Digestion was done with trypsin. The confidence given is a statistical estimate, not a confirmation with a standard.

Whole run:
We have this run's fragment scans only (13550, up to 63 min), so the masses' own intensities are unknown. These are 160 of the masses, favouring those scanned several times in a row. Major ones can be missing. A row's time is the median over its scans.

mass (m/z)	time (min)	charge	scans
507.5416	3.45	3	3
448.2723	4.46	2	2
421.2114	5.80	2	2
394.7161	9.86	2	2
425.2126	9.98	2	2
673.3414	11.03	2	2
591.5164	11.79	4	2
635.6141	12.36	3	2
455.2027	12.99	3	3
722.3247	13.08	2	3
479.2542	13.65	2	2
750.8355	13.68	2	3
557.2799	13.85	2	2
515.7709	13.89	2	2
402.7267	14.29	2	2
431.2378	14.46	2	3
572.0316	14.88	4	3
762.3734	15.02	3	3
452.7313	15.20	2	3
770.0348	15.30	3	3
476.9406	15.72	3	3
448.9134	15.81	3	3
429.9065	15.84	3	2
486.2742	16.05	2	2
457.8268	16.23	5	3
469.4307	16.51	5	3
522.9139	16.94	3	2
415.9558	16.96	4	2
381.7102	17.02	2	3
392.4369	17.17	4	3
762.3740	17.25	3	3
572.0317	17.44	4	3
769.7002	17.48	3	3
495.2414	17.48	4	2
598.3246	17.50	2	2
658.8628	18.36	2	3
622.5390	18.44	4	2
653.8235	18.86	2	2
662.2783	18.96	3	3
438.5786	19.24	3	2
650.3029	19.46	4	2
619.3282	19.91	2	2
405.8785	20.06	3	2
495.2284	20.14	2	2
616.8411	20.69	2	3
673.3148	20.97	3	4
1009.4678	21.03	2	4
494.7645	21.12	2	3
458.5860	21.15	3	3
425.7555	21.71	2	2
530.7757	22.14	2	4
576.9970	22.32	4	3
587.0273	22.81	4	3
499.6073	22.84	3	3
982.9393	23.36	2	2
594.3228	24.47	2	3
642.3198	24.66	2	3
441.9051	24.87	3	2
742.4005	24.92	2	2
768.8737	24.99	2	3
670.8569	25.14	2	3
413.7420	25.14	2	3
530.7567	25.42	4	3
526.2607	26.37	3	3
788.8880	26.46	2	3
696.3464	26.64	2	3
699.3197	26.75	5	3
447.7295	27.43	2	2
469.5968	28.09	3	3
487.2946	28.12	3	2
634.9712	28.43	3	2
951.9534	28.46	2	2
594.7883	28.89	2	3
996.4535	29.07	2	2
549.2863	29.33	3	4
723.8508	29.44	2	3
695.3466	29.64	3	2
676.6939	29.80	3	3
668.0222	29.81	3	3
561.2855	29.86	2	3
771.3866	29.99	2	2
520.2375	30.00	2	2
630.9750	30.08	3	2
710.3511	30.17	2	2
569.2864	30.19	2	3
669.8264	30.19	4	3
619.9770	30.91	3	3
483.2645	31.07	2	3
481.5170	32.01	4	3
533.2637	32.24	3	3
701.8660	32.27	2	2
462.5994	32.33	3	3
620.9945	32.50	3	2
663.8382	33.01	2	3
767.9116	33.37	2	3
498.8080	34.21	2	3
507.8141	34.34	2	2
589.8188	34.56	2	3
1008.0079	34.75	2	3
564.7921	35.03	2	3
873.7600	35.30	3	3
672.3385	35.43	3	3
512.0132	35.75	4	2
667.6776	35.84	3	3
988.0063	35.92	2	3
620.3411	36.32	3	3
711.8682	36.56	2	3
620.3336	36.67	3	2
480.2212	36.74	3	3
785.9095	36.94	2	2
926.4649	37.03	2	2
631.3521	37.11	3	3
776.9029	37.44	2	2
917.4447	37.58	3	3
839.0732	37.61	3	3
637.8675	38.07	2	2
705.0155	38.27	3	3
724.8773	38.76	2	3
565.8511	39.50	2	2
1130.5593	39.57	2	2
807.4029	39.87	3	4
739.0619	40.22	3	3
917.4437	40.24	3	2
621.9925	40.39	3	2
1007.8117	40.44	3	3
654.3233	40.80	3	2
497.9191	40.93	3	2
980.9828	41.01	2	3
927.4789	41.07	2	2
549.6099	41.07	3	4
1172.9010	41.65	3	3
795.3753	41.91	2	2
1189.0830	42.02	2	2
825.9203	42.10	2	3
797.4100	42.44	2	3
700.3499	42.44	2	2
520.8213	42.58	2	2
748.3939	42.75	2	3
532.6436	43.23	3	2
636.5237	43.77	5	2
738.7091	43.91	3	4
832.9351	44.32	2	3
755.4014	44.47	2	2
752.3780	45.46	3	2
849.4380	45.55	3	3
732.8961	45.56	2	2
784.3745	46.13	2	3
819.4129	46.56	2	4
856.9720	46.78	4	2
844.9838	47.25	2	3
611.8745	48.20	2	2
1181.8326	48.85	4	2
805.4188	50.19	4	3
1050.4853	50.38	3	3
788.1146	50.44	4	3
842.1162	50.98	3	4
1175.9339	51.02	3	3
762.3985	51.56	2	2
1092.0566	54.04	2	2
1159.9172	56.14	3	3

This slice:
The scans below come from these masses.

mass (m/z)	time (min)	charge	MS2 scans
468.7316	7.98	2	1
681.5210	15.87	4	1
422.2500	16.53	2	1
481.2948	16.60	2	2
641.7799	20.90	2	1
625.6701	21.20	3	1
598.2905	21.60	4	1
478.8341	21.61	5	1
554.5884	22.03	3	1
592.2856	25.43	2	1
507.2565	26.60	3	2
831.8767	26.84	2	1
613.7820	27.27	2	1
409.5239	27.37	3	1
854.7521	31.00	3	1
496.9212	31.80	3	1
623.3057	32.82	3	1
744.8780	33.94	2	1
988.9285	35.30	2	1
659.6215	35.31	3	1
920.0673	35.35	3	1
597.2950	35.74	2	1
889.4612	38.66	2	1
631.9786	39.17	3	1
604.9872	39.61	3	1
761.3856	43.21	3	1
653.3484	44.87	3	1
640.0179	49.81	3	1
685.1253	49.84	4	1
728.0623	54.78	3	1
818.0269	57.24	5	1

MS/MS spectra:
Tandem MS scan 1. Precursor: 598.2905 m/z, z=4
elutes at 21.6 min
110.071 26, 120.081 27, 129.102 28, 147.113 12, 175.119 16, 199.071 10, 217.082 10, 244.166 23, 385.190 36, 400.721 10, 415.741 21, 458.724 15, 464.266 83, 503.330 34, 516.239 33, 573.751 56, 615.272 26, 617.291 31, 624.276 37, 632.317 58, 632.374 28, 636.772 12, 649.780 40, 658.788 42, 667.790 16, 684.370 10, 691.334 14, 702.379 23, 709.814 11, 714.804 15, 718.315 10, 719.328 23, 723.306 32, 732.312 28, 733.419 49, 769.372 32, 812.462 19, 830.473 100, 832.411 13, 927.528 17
Peptide call: NRDFVHFDDTSEPPTETVRK
Estimated probability: 99%
Fragment annotation:
ion	m/z
imm H	110.071
imm F	120.081
y1-H2O	129.102
y1	147.113
internal-DT-H2O	199.071
internal-DT	217.082
b6++	385.190
y7++	415.741
b7++	458.724
y8++	464.266
y4	503.330
b8++	516.239
b9++	573.751
b10-H2O++	615.272
b10++	624.276
b5	632.317
y5	632.374
b11-H2O++	658.788
b11++	667.790
internal-PTETVR	684.370
b12-H2O++	723.306
b12++	732.312
y6	733.419
b6	769.372
y7-H2O	812.462
y7	830.473
y8	927.528

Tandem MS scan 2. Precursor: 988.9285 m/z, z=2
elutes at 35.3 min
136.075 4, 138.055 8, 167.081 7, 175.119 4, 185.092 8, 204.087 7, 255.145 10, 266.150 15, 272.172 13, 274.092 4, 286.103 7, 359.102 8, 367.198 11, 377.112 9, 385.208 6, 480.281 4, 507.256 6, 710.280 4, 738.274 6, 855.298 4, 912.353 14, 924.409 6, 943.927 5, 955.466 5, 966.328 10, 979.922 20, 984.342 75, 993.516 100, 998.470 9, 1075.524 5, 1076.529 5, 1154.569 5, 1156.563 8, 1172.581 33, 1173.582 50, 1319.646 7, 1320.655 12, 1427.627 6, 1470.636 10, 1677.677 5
Peptide call: EC(+57.02)SIPEMDPYLNAYPR, carrying a sodium ion in place of a proton (+21.982 Da) at an undetermined site
Estimated probability: 40%
Lower-ranked matches: other, 60%
Fragment annotation:
ion	m/z
imm Y	136.075
y1	175.119
y2-NH3	255.145
y2	272.172
b3-H2O	359.102
b3	377.112
a6	710.280
b6	738.274
y15++	924.409
b8-H2O	966.328
parent-H2O++	979.922
b8	984.342
y8	993.516
y12-NH3	1470.636

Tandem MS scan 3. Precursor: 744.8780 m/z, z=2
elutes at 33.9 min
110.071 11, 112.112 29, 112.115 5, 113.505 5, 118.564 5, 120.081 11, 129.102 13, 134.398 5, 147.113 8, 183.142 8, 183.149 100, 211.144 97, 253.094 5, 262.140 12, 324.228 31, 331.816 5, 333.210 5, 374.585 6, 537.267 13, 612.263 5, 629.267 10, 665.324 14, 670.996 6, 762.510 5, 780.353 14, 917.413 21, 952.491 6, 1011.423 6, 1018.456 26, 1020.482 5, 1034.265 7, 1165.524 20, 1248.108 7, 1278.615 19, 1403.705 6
Peptide call: (+26.02)-ALLFTHDQFQDK
Estimated probability: 85%
Lower-ranked matches: other, 15%
Fragment annotation:
ion	m/z
imm H	110.071
imm F	120.081
y1-H2O	129.102
y1	147.113
a2	183.149
b2	211.144
internal-HD	253.094
y2	262.140
b3	324.228
y4	537.267
y5	665.324
y6	780.353
y7	917.413
b8	952.491
y8	1018.456
y9	1165.524
y10	1278.615

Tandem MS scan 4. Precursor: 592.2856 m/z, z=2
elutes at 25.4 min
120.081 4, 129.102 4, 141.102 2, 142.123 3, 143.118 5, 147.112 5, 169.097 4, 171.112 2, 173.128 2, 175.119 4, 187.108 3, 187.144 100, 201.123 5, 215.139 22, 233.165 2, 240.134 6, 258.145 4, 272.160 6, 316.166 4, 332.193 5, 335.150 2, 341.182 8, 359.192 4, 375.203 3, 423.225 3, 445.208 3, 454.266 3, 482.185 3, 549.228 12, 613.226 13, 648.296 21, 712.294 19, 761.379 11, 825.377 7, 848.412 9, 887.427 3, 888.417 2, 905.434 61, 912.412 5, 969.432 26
Peptide call: TLGSIVMM(+15.99)C(+57.02)R
Estimated probability: 95%
Fragment annotation:
ion	m/z
internal-LG-CO	143.118
internal-LG	171.112
internal-SI-CO	173.128
y1	175.119
a2	187.144
internal-SI	201.123
b2	215.139
internal-LGS-H2O	240.134
internal-LGS	258.145
b3	272.160
y2	335.150
b4-H2O	341.182
b4	359.192
b5-H2O	454.266
y3	482.185
y4-CH4SO	549.228
y4	613.226
y5-CH4SO	648.296
y5	712.294
y6-CH4SO	761.379
y6	825.377
y7-CH4SO	848.412
y8-CH4SO	905.434
y7	912.412
y8	969.432

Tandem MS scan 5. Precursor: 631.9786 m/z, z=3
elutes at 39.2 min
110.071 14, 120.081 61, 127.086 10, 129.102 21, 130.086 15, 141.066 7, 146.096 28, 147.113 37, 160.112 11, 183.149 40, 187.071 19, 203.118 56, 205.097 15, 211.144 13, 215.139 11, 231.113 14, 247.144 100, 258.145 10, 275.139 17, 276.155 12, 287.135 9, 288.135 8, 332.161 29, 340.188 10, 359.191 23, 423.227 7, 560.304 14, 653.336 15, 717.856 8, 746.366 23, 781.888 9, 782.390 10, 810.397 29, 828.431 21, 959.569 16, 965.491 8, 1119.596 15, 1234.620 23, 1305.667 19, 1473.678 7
Peptide call: (+26.02)-TFGAGEADC(+57.02)GLRPLFEK
Estimated probability: 80%
Lower-ranked matches: other, 20%
Fragment annotation:
ion	m/z
imm F	120.081
y1-H2O	129.102
y1-NH3	130.086
y1	147.113
internal-PL-CO	183.149
internal-GE	187.071
internal-FG	205.097
internal-PL	211.144
a2	247.144
y2-H2O	258.145
b2	275.139
y2	276.155
b3	332.161
y3	423.227
y9++	560.304
y11++	653.336
y12++	717.856
y13++	746.366
y14++	781.888
y14++ iso1	782.390
y15++	810.397
y8	959.569
y9	1119.596
y10	1234.620
y11	1305.667

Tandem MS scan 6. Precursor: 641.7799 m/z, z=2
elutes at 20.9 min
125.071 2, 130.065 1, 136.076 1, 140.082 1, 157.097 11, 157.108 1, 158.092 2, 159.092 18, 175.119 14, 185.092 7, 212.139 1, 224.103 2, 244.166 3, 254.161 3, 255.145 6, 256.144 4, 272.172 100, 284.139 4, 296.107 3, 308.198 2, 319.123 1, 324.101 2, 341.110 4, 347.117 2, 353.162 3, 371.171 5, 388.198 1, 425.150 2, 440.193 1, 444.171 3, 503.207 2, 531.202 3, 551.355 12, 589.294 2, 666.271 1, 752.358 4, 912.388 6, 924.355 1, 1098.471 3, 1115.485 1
Peptide call: SPWC(+57.02)YTTDPR
Estimated probability: 99%
Fragment annotation:
ion	m/z
imm Y	136.076
a2	157.097
y1-H2O	157.108
y1-NH3	158.092
imm W	159.092
y1	175.119
b2	185.092
y2-H2O	254.161
y2-NH3	255.145
internal-PW-CO	256.144
y2	272.172
internal-PW	284.139
internal-C(+57.02)Y-CO	296.107
internal-WC(+57.02)-CO	319.123
internal-C(+57.02)Y	324.101
internal-WC(+57.02)	347.117
b3-H2O	353.162
b3	371.171
internal-C(+57.02)YT	425.150
internal-PWC(+57.02)	444.171
a4	503.207
b4	531.202
y5	589.294
y6	752.358
y7	912.388
y8	1098.471

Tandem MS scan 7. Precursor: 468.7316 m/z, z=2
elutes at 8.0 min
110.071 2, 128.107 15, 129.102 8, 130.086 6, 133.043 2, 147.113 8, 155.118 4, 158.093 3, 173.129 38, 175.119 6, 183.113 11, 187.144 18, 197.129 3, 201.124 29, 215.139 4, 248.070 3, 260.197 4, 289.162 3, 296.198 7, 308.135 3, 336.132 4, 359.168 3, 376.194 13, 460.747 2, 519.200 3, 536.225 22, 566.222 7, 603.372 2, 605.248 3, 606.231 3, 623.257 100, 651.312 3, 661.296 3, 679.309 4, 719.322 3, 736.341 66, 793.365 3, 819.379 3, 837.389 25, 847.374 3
Peptide call: VTISC(+57.02)SGGR
Estimated probability: 99%
Fragment annotation:
ion	m/z
imm C(cam)	133.043
y1-NH3	158.093
a2	173.129
y1	175.119
b2-H2O	183.113
internal-TI-CO	187.144
internal-TI-H2O	197.129
b2	201.124
internal-TI	215.139
internal-SC(+57.02)	248.070
y3	289.162
b3-H2O	296.198
y4-NH3	359.168
y4	376.194
y5-NH3	519.200
y5	536.225
y6-H2O	605.248
y6-NH3	606.231
y6	623.257
y7	736.341
y8-H2O	819.379
y8	837.389

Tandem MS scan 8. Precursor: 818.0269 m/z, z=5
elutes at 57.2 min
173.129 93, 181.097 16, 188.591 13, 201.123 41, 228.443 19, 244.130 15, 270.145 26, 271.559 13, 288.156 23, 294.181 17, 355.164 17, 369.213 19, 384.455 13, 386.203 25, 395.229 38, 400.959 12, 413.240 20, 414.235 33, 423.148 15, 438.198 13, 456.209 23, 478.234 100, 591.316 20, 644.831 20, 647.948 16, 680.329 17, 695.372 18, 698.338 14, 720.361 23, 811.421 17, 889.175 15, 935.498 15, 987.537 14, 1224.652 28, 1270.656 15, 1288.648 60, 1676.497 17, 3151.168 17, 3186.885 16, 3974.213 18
Peptide call: SISVGSTVLDLNTVASNIADSELPTITVPEQTLEIPSM(+15.99)K
Estimated probability: 60%
Lower-ranked matches: other, 40%
Fragment annotation:
ion	m/z
a2	173.129
b2	201.123
internal-SVG	244.130
b3-H2O	270.145
b3	288.156
internal-PEQ	355.164
b4-H2O	369.213
internal-NTVA	386.203
internal-PTIT	413.240
y4-CH4SO	414.235
internal-PEQT	456.209
y4	478.234
y5	591.316
y11++	644.831
internal-PEQTLE	698.338
y6	720.361
y11-CH4SO	1224.652
b13-NH3	1270.656
y11	1288.648

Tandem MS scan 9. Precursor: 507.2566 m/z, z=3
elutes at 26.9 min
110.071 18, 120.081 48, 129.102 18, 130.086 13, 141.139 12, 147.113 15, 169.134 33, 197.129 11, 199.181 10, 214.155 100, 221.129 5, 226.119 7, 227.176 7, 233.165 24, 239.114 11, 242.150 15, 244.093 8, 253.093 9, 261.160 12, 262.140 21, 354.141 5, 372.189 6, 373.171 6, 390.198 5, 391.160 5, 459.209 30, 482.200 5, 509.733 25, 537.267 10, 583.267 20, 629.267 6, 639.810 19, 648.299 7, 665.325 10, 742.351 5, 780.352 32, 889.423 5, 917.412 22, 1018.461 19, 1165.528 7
Against scan 3, the neutral mass is about 31.01 Da heavier. The peaks in common include scan 3's y1, y2, y4, y5, y6, y7, y8 and y9. Shifted by that mass: scan 3's b2 to 242.150.
Peptide call: (+57.02)-ALLFTHDQFQDK
Estimated probability: 70%
Lower-ranked matches: other, 30%
Fragment annotation:
ion	m/z
imm H	110.071
imm F	120.081
y1-H2O	129.102
y1-NH3	130.086
y1	147.113
internal-LL-CO	199.181
a2	214.155
internal-LL	227.176
internal-LF-CO	233.165
internal-TH	239.114
b2	242.150
internal-DQ	244.093
internal-HD	253.093
internal-LF	261.160
y2	262.140
internal-THD	354.141
y3-H2O	372.189
y3-NH3	373.171
y3	390.198
internal-DQF	391.160
y7++	459.209
internal-THDQ	482.200
y8++	509.733
y4	537.267
y9++	583.267
y10++	639.810
y5-NH3	648.299
y5	665.325
y6	780.352
y7	917.412
y8	1018.461
y9	1165.528

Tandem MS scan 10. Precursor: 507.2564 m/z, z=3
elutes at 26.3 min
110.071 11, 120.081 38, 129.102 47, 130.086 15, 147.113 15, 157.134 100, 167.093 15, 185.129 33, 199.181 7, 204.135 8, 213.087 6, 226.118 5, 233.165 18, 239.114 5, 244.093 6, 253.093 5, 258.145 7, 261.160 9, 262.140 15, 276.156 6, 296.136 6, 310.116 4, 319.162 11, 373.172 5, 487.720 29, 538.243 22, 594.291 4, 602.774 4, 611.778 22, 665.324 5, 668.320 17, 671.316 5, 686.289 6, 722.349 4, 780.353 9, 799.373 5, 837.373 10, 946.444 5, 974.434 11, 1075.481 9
Compared with scan 3, this peptide measures about 31.01 Da heavier. Recurring here: that scan's y1, y2, y5 and y6.
Peptide call: ALLFTH(+57.02)DQFQDK
Estimated probability: 50%
Lower-ranked matches: ALLFTHD(+57.02)QFQDK, 20%; other, 30%
Fragment annotation (first sequence):
ion	m/z
imm H	110.071
imm F	120.081
y1-H2O	129.102
y1-NH3	130.086
y1	147.113
a2	157.134
b2	185.129
internal-LF-CO	233.165
internal-DQ	244.093
internal-LF	261.160
y2	262.140
internal-TH(+57.02)	296.136
internal-H(+57.02)D	310.116
y3-NH3	373.172
y7++	487.720
y8++	538.243
y9-H2O++	602.774
y9++	611.778
y5	665.324
y10++	668.320
y6	780.353
y7	974.434
y8	1075.481

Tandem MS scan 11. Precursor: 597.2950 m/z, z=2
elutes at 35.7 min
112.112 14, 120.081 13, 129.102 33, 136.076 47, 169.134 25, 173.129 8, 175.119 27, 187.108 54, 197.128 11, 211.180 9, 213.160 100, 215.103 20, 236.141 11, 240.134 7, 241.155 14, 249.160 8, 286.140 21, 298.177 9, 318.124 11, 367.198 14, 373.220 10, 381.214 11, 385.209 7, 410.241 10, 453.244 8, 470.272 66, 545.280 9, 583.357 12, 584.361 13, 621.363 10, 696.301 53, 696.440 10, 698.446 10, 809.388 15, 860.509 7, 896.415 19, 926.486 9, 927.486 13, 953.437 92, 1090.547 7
Peptide call: (+26.02)-TLGSIVMMC(+57.02)R
Estimated probability: 80%
Lower-ranked matches: other, 20%
Fragment annotation:
ion	m/z
y1	175.119
a2	213.160
b2	241.155
b3	298.177
y2-NH3	318.124
b4-H2O	367.198
b4	385.209
y5	696.301
y6	809.388
y7	896.415
y8	953.437

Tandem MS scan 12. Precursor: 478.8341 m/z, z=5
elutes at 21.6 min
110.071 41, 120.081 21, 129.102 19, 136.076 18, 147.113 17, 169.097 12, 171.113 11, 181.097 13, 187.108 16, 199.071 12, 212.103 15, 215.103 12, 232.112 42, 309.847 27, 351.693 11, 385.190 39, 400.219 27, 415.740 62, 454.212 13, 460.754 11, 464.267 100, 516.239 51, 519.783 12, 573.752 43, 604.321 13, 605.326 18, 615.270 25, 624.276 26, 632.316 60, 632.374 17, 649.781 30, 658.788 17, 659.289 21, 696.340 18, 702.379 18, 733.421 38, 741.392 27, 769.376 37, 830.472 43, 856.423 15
The same neutral mass as scan 1, in a different charge state and at about the same time. Shared peaks include that scan's b9++, b10++, y1, y5, y6, y7, y7++ and y8++.
Peptide call: NRDFVHFDDTSEPPTETVRK
Estimated probability: 99%
Fragment annotation:
ion	m/z
imm H	110.071
imm F	120.081
y1-H2O	129.102
y1	147.113
y8+++	309.847
b6++	385.190
y7++	415.740
y8++	464.267
b8++	516.239
y9-H2O++	519.783
b9++	573.752
a5	604.321
b10-H2O++	615.270
b10++	624.276
b5	632.316
y5	632.374
b11-H2O++	658.788
b11-H2O++ iso1	659.289
y6	733.421
b6	769.376
y7	830.472

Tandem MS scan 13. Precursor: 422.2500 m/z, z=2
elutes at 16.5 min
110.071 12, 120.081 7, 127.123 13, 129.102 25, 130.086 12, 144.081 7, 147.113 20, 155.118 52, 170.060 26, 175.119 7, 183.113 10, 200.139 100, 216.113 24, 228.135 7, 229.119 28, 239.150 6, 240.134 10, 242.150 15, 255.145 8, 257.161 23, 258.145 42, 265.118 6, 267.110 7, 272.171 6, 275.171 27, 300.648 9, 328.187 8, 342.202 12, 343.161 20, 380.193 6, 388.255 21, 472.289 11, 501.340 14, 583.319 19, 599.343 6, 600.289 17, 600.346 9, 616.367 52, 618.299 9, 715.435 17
Peptide call: (+57.02)-AVDLIQK
Estimated probability: 85%
Lower-ranked matches: other, 15%
Fragment annotation:
ion	m/z
y1-H2O	129.102
y1-NH3	130.086
y1	147.113
a2	200.139
b2	228.135
internal-DL	229.119
internal-IQ	242.150
y2-H2O	257.161
y2-NH3	258.145
y2	275.171
internal-VDL	328.187
internal-DLI	342.202
b3	343.161
y3	388.255
y4	501.340
y5-NH3	599.343
y5	616.367
y6	715.435

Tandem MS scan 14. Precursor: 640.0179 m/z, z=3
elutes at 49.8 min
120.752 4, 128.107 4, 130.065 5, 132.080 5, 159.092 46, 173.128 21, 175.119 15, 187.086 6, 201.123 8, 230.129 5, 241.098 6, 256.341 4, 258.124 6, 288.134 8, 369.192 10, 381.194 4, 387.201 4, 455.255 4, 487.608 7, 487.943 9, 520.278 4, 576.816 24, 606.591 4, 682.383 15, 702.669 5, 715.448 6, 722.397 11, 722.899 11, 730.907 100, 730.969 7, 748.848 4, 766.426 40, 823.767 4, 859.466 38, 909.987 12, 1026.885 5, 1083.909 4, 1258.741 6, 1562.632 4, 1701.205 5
Peptide call: VTWAPPSSIELTNLLVR + a sodium ion in place of a proton (+21.982 Da) (site open)
Estimated probability: 40%
Lower-ranked matches: other, 60%
Fragment annotation:
ion	m/z
imm W	159.092
a2	173.128
y1	175.119
b2	201.123
internal-WA-CO	230.129
internal-WA	258.124
internal-TW	288.134
b3-H2O	369.192
b3	387.201
y12++	682.383
y6	715.448
y13-NH3++	722.397
y13-NH3++ iso1	722.899
y13++	730.907
y14++	766.426
y15++	859.466
y16++	909.987

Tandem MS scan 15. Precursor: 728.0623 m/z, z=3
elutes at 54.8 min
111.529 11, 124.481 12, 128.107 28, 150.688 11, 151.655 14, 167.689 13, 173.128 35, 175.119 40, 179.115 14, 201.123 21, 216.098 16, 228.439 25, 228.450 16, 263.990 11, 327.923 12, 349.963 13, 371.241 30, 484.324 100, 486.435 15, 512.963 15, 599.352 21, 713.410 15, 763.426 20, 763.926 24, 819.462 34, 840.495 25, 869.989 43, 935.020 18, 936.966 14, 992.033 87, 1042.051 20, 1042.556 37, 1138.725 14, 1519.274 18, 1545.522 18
Peptide call: no peptide assigned

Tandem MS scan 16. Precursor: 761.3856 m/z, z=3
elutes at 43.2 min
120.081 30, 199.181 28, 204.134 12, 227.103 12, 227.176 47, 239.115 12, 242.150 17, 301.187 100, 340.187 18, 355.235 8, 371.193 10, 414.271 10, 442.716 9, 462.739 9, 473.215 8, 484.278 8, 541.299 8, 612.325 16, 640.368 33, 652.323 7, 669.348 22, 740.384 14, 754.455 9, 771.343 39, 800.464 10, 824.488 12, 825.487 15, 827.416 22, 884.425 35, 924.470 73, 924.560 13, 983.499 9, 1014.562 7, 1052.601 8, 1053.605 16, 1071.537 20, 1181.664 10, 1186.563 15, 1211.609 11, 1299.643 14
Peptide call: THFSPSNIVLDFPSAGPGPWR
Estimated probability: 99%
Fragment annotation:
ion	m/z
imm F	120.081
b2	239.115
b8++	442.716
y9++	462.739
b4	473.215
y5	612.325
y6-NH3	652.323
y6	669.348
y7	740.384
b7	771.343
y8	827.416
b8	884.425
y9	924.470
b9	983.499
y10	1071.537
y11	1186.563
b11	1211.609
y12	1299.643
Likely co-fragmented peptide: LLLQEVALPEIPGK (2+), giving y2 204.134, b2 227.176, y3 301.187, y4 414.271, y6 640.368, y8 824.488, y10 1052.601

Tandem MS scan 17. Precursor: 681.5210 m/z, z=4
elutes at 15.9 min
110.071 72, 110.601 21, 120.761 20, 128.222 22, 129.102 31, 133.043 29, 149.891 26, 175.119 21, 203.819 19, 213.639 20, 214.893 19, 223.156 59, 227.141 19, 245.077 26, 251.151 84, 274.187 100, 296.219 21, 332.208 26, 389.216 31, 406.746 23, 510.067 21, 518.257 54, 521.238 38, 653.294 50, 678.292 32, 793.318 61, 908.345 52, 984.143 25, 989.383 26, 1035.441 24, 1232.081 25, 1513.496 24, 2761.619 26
Peptide call: HLVC(+57.02)NGDKDC(+57.02)LDGSDEDDC(+57.02)EDVR
Estimated probability: 90%
Fragment annotation:
ion	m/z
imm H	110.071
imm C(cam)	133.043
y1	175.119
a2	223.156
internal-DE	245.077
b2	251.151
y2	274.187
b3-H2O	332.208
y3	389.216
y4	518.257
y5	678.292
y6	793.318
y7	908.345

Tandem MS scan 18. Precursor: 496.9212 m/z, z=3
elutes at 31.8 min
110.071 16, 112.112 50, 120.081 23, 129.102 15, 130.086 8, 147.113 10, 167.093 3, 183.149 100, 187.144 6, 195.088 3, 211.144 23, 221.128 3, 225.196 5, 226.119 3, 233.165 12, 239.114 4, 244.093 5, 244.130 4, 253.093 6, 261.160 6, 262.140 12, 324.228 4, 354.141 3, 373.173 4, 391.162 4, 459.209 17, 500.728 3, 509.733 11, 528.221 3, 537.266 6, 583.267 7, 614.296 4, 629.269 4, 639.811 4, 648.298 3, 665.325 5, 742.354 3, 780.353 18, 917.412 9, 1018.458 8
The same neutral mass as scan 3, at another charge, but 2 min earlier. Shared peaks include that scan's b3, y1, y2, y4, y5, y6, y7 and y8.
Peptide call: (+26.02)-ALLFTHDQFQDK
Estimated probability: 80%
Lower-ranked matches: other, 20%
Fragment annotation:
ion	m/z
imm H	110.071
imm F	120.081
y1-H2O	129.102
y1-NH3	130.086
y1	147.113
a2	183.149
b2	211.144
internal-LF-CO	233.165
internal-TH	239.114
internal-DQ	244.093
y2-H2O	244.130
internal-HD	253.093
internal-LF	261.160
y2	262.140
b3	324.228
internal-THD	354.141
y3-NH3	373.173
internal-DQF	391.162
y7++	459.209
y8-H2O++	500.728
y8++	509.733
internal-HDQF	528.221
y4	537.266
y9++	583.267
y10++	639.811
y5-NH3	648.298
y5	665.325
y6	780.353
y7	917.412
y8	1018.458

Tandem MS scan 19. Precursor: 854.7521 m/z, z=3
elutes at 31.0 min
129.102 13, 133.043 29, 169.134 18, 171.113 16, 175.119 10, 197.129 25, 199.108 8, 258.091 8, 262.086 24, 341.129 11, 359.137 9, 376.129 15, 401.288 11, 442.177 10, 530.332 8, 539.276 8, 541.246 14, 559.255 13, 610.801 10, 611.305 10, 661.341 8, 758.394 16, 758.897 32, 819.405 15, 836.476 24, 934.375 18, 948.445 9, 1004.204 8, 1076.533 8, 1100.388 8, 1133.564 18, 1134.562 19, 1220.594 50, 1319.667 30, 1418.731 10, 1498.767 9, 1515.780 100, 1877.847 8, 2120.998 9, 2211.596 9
Peptide call: TPC(+57.02)TVTC(+57.02)NIPVVSGKEC(+57.02)EEIIR
Estimated probability: 99%
Fragment annotation:
ion	m/z
imm C(cam)	133.043
internal-PV-CO	169.134
a2	171.113
y1	175.119
internal-PV	197.129
b2	199.108
internal-PC(+57.02)	258.091
internal-C(+57.02)T	262.086
b3-H2O	341.129
b3	359.137
internal-TC(+57.02)N	376.129
y3	401.288
b4-H2O	442.177
y4	530.332
b5-H2O	541.246
b5	559.255
y10++	610.801
y10++ iso1	611.305
y13++	758.394
y6	819.405
b8	934.375
y7	948.445
y8	1076.533
y9	1133.564
y9 iso1	1134.562
y10	1220.594
y11	1319.667
y12	1418.731
y13-NH3	1498.767
y13	1515.780

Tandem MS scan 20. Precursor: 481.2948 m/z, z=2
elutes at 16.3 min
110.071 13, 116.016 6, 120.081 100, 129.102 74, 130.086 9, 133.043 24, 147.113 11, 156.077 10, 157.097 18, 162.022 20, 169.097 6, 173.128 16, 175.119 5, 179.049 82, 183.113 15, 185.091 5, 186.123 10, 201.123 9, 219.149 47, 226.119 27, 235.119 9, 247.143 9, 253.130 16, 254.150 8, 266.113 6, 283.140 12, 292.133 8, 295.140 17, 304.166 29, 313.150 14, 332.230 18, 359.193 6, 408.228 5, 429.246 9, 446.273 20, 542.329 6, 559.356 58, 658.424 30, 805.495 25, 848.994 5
Peptide call: GVFVLNK(+57.02)K
Estimated probability: 90%
Fragment annotation:
ion	m/z
imm F	120.081
a2	129.102
y1-NH3	130.086
y1	147.113
b2	157.097
internal-VF-CO	219.149
internal-VF	247.143
b3	304.166
y2	332.230
y3-NH3	429.246
y3	446.273
y4-NH3	542.329
y4	559.356
y5	658.424
y6	805.495

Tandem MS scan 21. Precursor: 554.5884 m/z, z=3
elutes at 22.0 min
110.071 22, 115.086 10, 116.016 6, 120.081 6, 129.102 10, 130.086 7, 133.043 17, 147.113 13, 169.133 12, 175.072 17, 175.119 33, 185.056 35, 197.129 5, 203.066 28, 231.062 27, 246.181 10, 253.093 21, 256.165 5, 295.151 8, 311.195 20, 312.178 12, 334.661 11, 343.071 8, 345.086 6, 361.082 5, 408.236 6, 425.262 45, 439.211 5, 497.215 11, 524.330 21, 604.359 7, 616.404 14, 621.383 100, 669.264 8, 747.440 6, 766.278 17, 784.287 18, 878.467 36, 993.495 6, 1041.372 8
Peptide call: DDGPFHDPC(+57.02)PVIHR
Estimated probability: 99%
Fragment annotation:
ion	m/z
imm H	110.071
imm F	120.081
imm C(cam)	133.043
internal-PV-CO	169.133
y1	175.119
internal-PV	197.129
a2	203.066
b2	231.062
internal-HD	253.093
y2-NH3	295.151
y5++	311.195
y2	312.178
y3-NH3	408.236
y3	425.262
internal-GPFH	439.211
internal-PFHD	497.215
y4	524.330
y5-NH3	604.359
y5	621.383
b6	669.264
b7-H2O	766.278
b7	784.287
y7	878.467
y8	993.495
b9	1041.372

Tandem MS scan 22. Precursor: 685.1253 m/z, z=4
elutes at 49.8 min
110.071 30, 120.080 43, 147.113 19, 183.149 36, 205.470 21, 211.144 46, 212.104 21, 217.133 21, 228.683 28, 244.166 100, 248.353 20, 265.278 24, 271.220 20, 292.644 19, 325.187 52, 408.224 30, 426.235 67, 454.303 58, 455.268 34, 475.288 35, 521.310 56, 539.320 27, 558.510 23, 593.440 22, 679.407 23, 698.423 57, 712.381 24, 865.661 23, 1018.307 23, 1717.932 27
Peptide call: LPNLLQLHLQHNNLEDFPFPLPK
Estimated probability: 90%
Fragment annotation:
ion	m/z
imm H	110.071
imm F	120.080
y1	147.113
a2	183.149
b2	211.144
internal-PN	212.104
y2	244.166
b3	325.187
y4	454.303
internal-PFPL	455.268
b6	679.407
y6	698.423

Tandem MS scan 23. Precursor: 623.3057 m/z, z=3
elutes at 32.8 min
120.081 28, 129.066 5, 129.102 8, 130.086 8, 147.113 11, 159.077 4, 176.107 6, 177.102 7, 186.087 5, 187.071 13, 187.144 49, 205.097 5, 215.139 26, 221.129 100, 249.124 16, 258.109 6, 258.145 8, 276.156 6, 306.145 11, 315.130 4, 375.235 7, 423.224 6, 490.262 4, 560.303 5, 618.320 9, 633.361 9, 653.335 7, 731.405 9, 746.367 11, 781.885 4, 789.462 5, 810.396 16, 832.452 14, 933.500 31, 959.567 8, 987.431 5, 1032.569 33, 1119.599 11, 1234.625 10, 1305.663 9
Peptide call: TFGAGEADC(+57.02)GLRPLFEK
Estimated probability: 99%
Fragment annotation:
ion	m/z
imm F	120.081
internal-GA	129.066
y1-H2O	129.102
y1-NH3	130.086
y1	147.113
internal-GE-CO	159.077
internal-FG-CO	177.102
internal-GAG	186.087
internal-GE	187.071
internal-FG	205.097
a2	221.129
b2	249.124
internal-AGE	258.109
y2-H2O	258.145
y2	276.156
b3	306.145
internal-GAGE	315.130
y3	423.224
y9++	560.303
y5	633.361
y11++	653.335
y13++	746.367
y14++	781.885
y6	789.462
y15++	810.396
y8	959.567
y9	1119.599
y10	1234.625
y11	1305.663
Likely co-fragmented peptide: TIVTTLQDSIR (2+), giving b2 215.139, y3 375.235, y4 490.262, y5 618.320, y6 731.405, y7 832.452, y8 933.500, y9 1032.569

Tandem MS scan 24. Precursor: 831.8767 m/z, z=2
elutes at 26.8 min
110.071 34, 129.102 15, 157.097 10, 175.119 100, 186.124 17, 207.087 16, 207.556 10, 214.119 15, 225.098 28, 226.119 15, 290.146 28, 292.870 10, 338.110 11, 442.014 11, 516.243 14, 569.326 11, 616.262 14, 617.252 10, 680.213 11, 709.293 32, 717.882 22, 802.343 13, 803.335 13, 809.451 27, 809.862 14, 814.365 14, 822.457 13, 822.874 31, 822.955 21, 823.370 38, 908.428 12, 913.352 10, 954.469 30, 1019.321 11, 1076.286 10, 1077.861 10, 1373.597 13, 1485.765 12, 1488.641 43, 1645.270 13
Peptide call: HSTVFDNLPNPEDR, carrying a sodium ion in place of a proton (+21.982 Da) at an undetermined site
Estimated probability: 40%
Lower-ranked matches: other, 60%
Fragment annotation:
ion	m/z
imm H	110.071
y1	175.119
b2-H2O	207.087
b2	225.098
y2	290.146
y4	516.243
b6	709.293
parent-H2O++	822.874
parent-NH3++	823.370
y8	954.469
b13	1488.641

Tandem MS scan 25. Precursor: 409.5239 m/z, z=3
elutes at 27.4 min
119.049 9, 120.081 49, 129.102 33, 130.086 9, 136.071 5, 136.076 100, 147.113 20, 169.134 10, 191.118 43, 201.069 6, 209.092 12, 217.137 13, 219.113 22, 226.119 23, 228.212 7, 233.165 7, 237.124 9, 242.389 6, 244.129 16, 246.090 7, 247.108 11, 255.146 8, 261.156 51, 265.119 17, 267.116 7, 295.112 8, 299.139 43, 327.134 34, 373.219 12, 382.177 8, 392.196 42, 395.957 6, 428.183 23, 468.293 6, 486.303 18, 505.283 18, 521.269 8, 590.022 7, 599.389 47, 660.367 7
Peptide call: YYTYMIMNK
Estimated probability: 99%
Fragment annotation:
ion	m/z
y1-H2O	129.102
y1-NH3	130.086
imm Y	136.076
y1	147.113
internal-YT-CO	237.124
y2-NH3	244.129
internal-MN	246.090
internal-YT-H2O	247.108
y2	261.156
internal-YT	265.119
internal-YM-CO	267.116
internal-YM	295.112
a2	299.139
b2	327.134
y3	392.196
b3	428.183
y4	505.283

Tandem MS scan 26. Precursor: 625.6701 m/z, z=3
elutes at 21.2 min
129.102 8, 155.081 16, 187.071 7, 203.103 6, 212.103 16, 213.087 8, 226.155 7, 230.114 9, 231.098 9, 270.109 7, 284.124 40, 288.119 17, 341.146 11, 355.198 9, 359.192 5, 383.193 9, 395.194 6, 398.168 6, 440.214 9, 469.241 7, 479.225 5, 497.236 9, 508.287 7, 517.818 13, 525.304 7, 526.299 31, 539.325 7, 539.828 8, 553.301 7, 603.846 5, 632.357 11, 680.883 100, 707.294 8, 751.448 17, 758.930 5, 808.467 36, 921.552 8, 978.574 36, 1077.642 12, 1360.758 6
Peptide call: GATEGVPGEVGLGPKPGAGPK
Estimated probability: 99%
Fragment annotation:
ion	m/z
y1-H2O	129.102
internal-PG	155.081
internal-EG	187.071
internal-TE-CO	203.103
b3-H2O	212.103
internal-TE-H2O	213.087
y2-H2O	226.155
b3	230.114
internal-TE	231.098
internal-TEG-H2O	270.109
internal-PGE	284.124
internal-TEG	288.119
b4-H2O	341.146
y4-NH3	355.198
internal-EGVP	383.193
b5-H2O	398.168
internal-PGEVG	440.214
b6-H2O	497.236
internal-PKPGAG	508.287
y6	526.299
y12++	539.325
y12++ iso1	539.828
internal-PGEVGL	553.301
y13++	603.846
y14++	632.357
y15++	680.883
y8	751.448
y17++	758.930
y9	808.467
y10	921.552
y11	978.574
y12	1077.642
y15	1360.758

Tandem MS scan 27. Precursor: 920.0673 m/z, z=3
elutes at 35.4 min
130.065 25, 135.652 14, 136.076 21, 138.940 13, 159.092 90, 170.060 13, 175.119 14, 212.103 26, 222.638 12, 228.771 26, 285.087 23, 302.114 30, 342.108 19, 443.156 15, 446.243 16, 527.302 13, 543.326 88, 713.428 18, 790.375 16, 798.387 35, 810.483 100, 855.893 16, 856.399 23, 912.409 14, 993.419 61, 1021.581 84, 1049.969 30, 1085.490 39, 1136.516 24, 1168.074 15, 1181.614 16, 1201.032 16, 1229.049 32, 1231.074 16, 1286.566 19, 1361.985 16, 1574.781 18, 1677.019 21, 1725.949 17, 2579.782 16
Peptide call: WDGETAIC(+57.02)DDGATYC(+57.02)PNPGIPLGTR + a sodium ion in place of a proton (+21.982 Da) (site open)
Estimated probability: 90%
Fragment annotation:
ion	m/z
imm Y	136.076
imm W	159.092
y1	175.119
internal-PN	212.103
b2	302.114
y5	543.326
y7	713.428
y8	810.483
y16++	855.893
y16++ iso1	856.399
y18++	993.419
y10	1021.581
y19++	1049.969
y20++	1085.490
y11	1181.614
y23++	1229.049
y24++	1286.566

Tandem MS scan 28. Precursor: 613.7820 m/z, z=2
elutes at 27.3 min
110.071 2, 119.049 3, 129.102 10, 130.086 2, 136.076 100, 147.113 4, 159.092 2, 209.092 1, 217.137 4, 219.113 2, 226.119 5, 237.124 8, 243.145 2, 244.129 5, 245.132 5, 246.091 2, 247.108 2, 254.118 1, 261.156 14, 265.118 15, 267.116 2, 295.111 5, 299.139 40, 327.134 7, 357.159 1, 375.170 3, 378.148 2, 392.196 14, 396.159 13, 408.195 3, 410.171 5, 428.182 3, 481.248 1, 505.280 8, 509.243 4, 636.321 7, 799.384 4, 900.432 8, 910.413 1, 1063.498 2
The same neutral mass as scan 25, at another charge and at about the same time. Shared peaks include that scan's b2, b3, y1, y2, y3 and y4.
Peptide call: YYTYMIMNK
Estimated probability: 99%
Fragment annotation:
ion	m/z
y1-H2O	129.102
y1-NH3	130.086
imm Y	136.076
y1	147.113
internal-MI-CO	217.137
internal-YT-CO	237.124
y2-H2O	243.145
y2-NH3	244.129
internal-MI	245.132
internal-MN	246.091
internal-YT-H2O	247.108
y2	261.156
internal-YT	265.118
internal-YM-CO	267.116
internal-YM	295.111
a2	299.139
b2	327.134
y3-NH3	375.170
internal-TYM-H2O	378.148
y3	392.196
internal-TYM	396.159
internal-YMI	408.195
b3-H2O	410.171
b3	428.182
y4	505.280
internal-TYMI	509.243
y5	636.321
y6	799.384
y7	900.432
y8	1063.498

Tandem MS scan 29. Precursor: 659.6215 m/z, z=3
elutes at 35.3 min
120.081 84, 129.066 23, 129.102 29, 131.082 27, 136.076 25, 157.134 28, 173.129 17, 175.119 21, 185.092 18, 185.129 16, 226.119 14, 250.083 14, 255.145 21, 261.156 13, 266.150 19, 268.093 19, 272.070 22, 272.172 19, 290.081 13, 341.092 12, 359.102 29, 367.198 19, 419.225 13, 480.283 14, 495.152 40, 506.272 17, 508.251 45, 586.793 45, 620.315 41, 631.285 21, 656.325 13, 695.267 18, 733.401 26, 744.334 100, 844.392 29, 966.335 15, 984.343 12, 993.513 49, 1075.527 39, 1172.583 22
Peptide call: EC(+57.02)SIPEMDPYLNAYPR plus a sodium ion in place of a proton (+21.982 Da), site not determined
Estimated probability: 90%
Fragment annotation:
ion	m/z
imm Y	136.076
y1	175.119
y2-NH3	255.145
b2-H2O	272.070
y2	272.172
b2	290.081
b3-H2O	359.102
internal-PEMD(+21.98)	495.152
y4	506.272
y5	620.315
y10++	631.285
y6	733.401
y12++	744.334
y14++	844.392
b8-H2O	966.335
b8	984.343
y8	993.513

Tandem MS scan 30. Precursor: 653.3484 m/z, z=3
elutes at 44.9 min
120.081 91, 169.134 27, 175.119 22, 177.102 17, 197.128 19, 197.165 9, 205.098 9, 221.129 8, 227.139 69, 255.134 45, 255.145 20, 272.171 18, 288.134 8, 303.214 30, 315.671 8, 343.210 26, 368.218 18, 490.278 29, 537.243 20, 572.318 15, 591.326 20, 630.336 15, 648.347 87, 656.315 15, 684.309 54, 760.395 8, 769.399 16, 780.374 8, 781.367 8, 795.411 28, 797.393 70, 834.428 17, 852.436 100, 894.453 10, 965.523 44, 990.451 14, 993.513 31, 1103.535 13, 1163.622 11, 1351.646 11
Peptide call: LNDGHFIPVLGFGTFAPR
Estimated probability: 99%
Fragment annotation:
ion	m/z
imm F	120.081
internal-PV-CO	169.134
y1	175.119
internal-GF-CO	177.102
internal-PV	197.128
internal-GF	205.098
y2-NH3	255.145
y2	272.171
y6-H2O++	315.671
y3	343.210
y4	490.278
b5	537.243
y11-H2O++	572.318
y5	591.326
y6-H2O	630.336
y6	648.347
a6	656.315
b6	684.309
a7	769.399
b7-NH3	780.374
y7	795.411
b7	797.393
y8-H2O	834.428
y8	852.436
b8	894.453
y9	965.523
b9	993.513
b11	1163.622

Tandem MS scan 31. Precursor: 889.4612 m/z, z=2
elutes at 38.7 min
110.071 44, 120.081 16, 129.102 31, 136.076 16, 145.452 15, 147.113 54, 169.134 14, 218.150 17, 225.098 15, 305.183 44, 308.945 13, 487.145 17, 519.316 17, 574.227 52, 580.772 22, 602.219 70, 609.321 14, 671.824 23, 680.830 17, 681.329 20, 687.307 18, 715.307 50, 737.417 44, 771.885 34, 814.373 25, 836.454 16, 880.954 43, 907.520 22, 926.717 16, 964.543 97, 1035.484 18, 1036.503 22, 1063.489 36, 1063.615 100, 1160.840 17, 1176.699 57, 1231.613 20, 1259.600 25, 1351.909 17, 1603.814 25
Peptide call: none found

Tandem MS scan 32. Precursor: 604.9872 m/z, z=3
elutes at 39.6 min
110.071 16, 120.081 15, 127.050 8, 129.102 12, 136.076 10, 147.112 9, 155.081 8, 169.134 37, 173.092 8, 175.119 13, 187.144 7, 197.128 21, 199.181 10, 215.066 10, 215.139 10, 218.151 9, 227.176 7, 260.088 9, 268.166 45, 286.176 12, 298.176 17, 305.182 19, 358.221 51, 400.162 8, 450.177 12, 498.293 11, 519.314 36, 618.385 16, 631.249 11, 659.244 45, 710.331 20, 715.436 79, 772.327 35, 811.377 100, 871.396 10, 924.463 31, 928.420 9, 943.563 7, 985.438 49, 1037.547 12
Peptide call: (+57.02)-DSFDHLVGGIPVTLSAK
Estimated probability: 40%
Lower-ranked matches: D(+57.02)SFDHLVGGIPVTLSAK, 25%; other, 35%
Fragment annotation (first sequence):
ion	m/z
imm H	110.071
imm F	120.081
y1-H2O	129.102
y1	147.112
internal-PV-CO	169.134
internal-TL-CO	187.144
internal-PV	197.128
internal-TL	215.139
y2	218.151
b2	260.088
internal-GIP	268.166
internal-PVT	298.176
y3	305.182
y7++	358.221
internal-FDH	400.162
internal-PVTLS	498.293
y5	519.314
y6	618.385
a5	631.249
b5	659.244
y7	715.436
b6	772.327
b7	871.396
b8	928.420
b9	985.438

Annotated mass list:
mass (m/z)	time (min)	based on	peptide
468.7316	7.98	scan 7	VTISC(+57.02)SGGR
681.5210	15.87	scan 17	HLVC(+57.02)NGDKDC(+57.02)LDGSDEDDC(+57.02)EDVR
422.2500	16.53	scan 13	(+57.02)-AVDLIQK
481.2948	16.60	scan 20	GVFVLNK(+57.02)K
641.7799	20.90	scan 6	SPWC(+57.02)YTTDPR
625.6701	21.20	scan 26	GATEGVPGEVGLGPKPGAGPK
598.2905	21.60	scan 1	NRDFVHFDDTSEPPTETVRK
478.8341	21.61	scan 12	NRDFVHFDDTSEPPTETVRK
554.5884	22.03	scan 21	DDGPFHDPC(+57.02)PVIHR
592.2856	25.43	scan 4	TLGSIVMM(+15.99)C(+57.02)R
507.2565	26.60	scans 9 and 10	(+57.02)-ALLFTHDQFQDK (uncertain)
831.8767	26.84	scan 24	HSTVFDNLPNPEDR and a sodium ion in place of a proton (+21.982 Da), position not fixed by the fragments (only a guess)
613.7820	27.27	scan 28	YYTYMIMNK
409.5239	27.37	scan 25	YYTYMIMNK
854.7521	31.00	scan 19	TPC(+57.02)TVTC(+57.02)NIPVVSGKEC(+57.02)EEIIR
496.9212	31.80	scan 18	(+26.02)-ALLFTHDQFQDK (uncertain)
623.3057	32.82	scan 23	TFGAGEADC(+57.02)GLRPLFEK
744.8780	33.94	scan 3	(+26.02)-ALLFTHDQFQDK
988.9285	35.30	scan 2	EC(+57.02)SIPEMDPYLNAYPR with a sodium ion in place of a proton (+21.982 Da); the site is not settled (only a guess)
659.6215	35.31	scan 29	EC(+57.02)SIPEMDPYLNAYPR with a sodium ion in place of a proton (+21.982 Da); the site is not settled
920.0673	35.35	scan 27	WDGETAIC(+57.02)DDGATYC(+57.02)PNPGIPLGTR and a sodium ion in place of a proton (+21.982 Da), position not fixed by the fragments
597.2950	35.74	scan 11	(+26.02)-TLGSIVMMC(+57.02)R (uncertain)
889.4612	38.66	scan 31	no label
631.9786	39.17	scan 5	(+26.02)-TFGAGEADC(+57.02)GLRPLFEK (uncertain)
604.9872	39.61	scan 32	(+57.02)-DSFDHLVGGIPVTLSAK (only a guess)
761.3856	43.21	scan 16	THFSPSNIVLDFPSAGPGPWR
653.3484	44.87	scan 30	LNDGHFIPVLGFGTFAPR
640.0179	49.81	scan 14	VTWAPPSSIELTNLLVR, carrying a sodium ion in place of a proton (+21.982 Da) at an undetermined site (only a guess)
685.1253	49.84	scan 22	LPNLLQLHLQHNNLEDFPFPLPK
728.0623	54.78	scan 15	no label
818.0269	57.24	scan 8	SISVGSTVLDLNTVASNIADSELPTITVPEQTLEIPSM(+15.99)K (uncertain)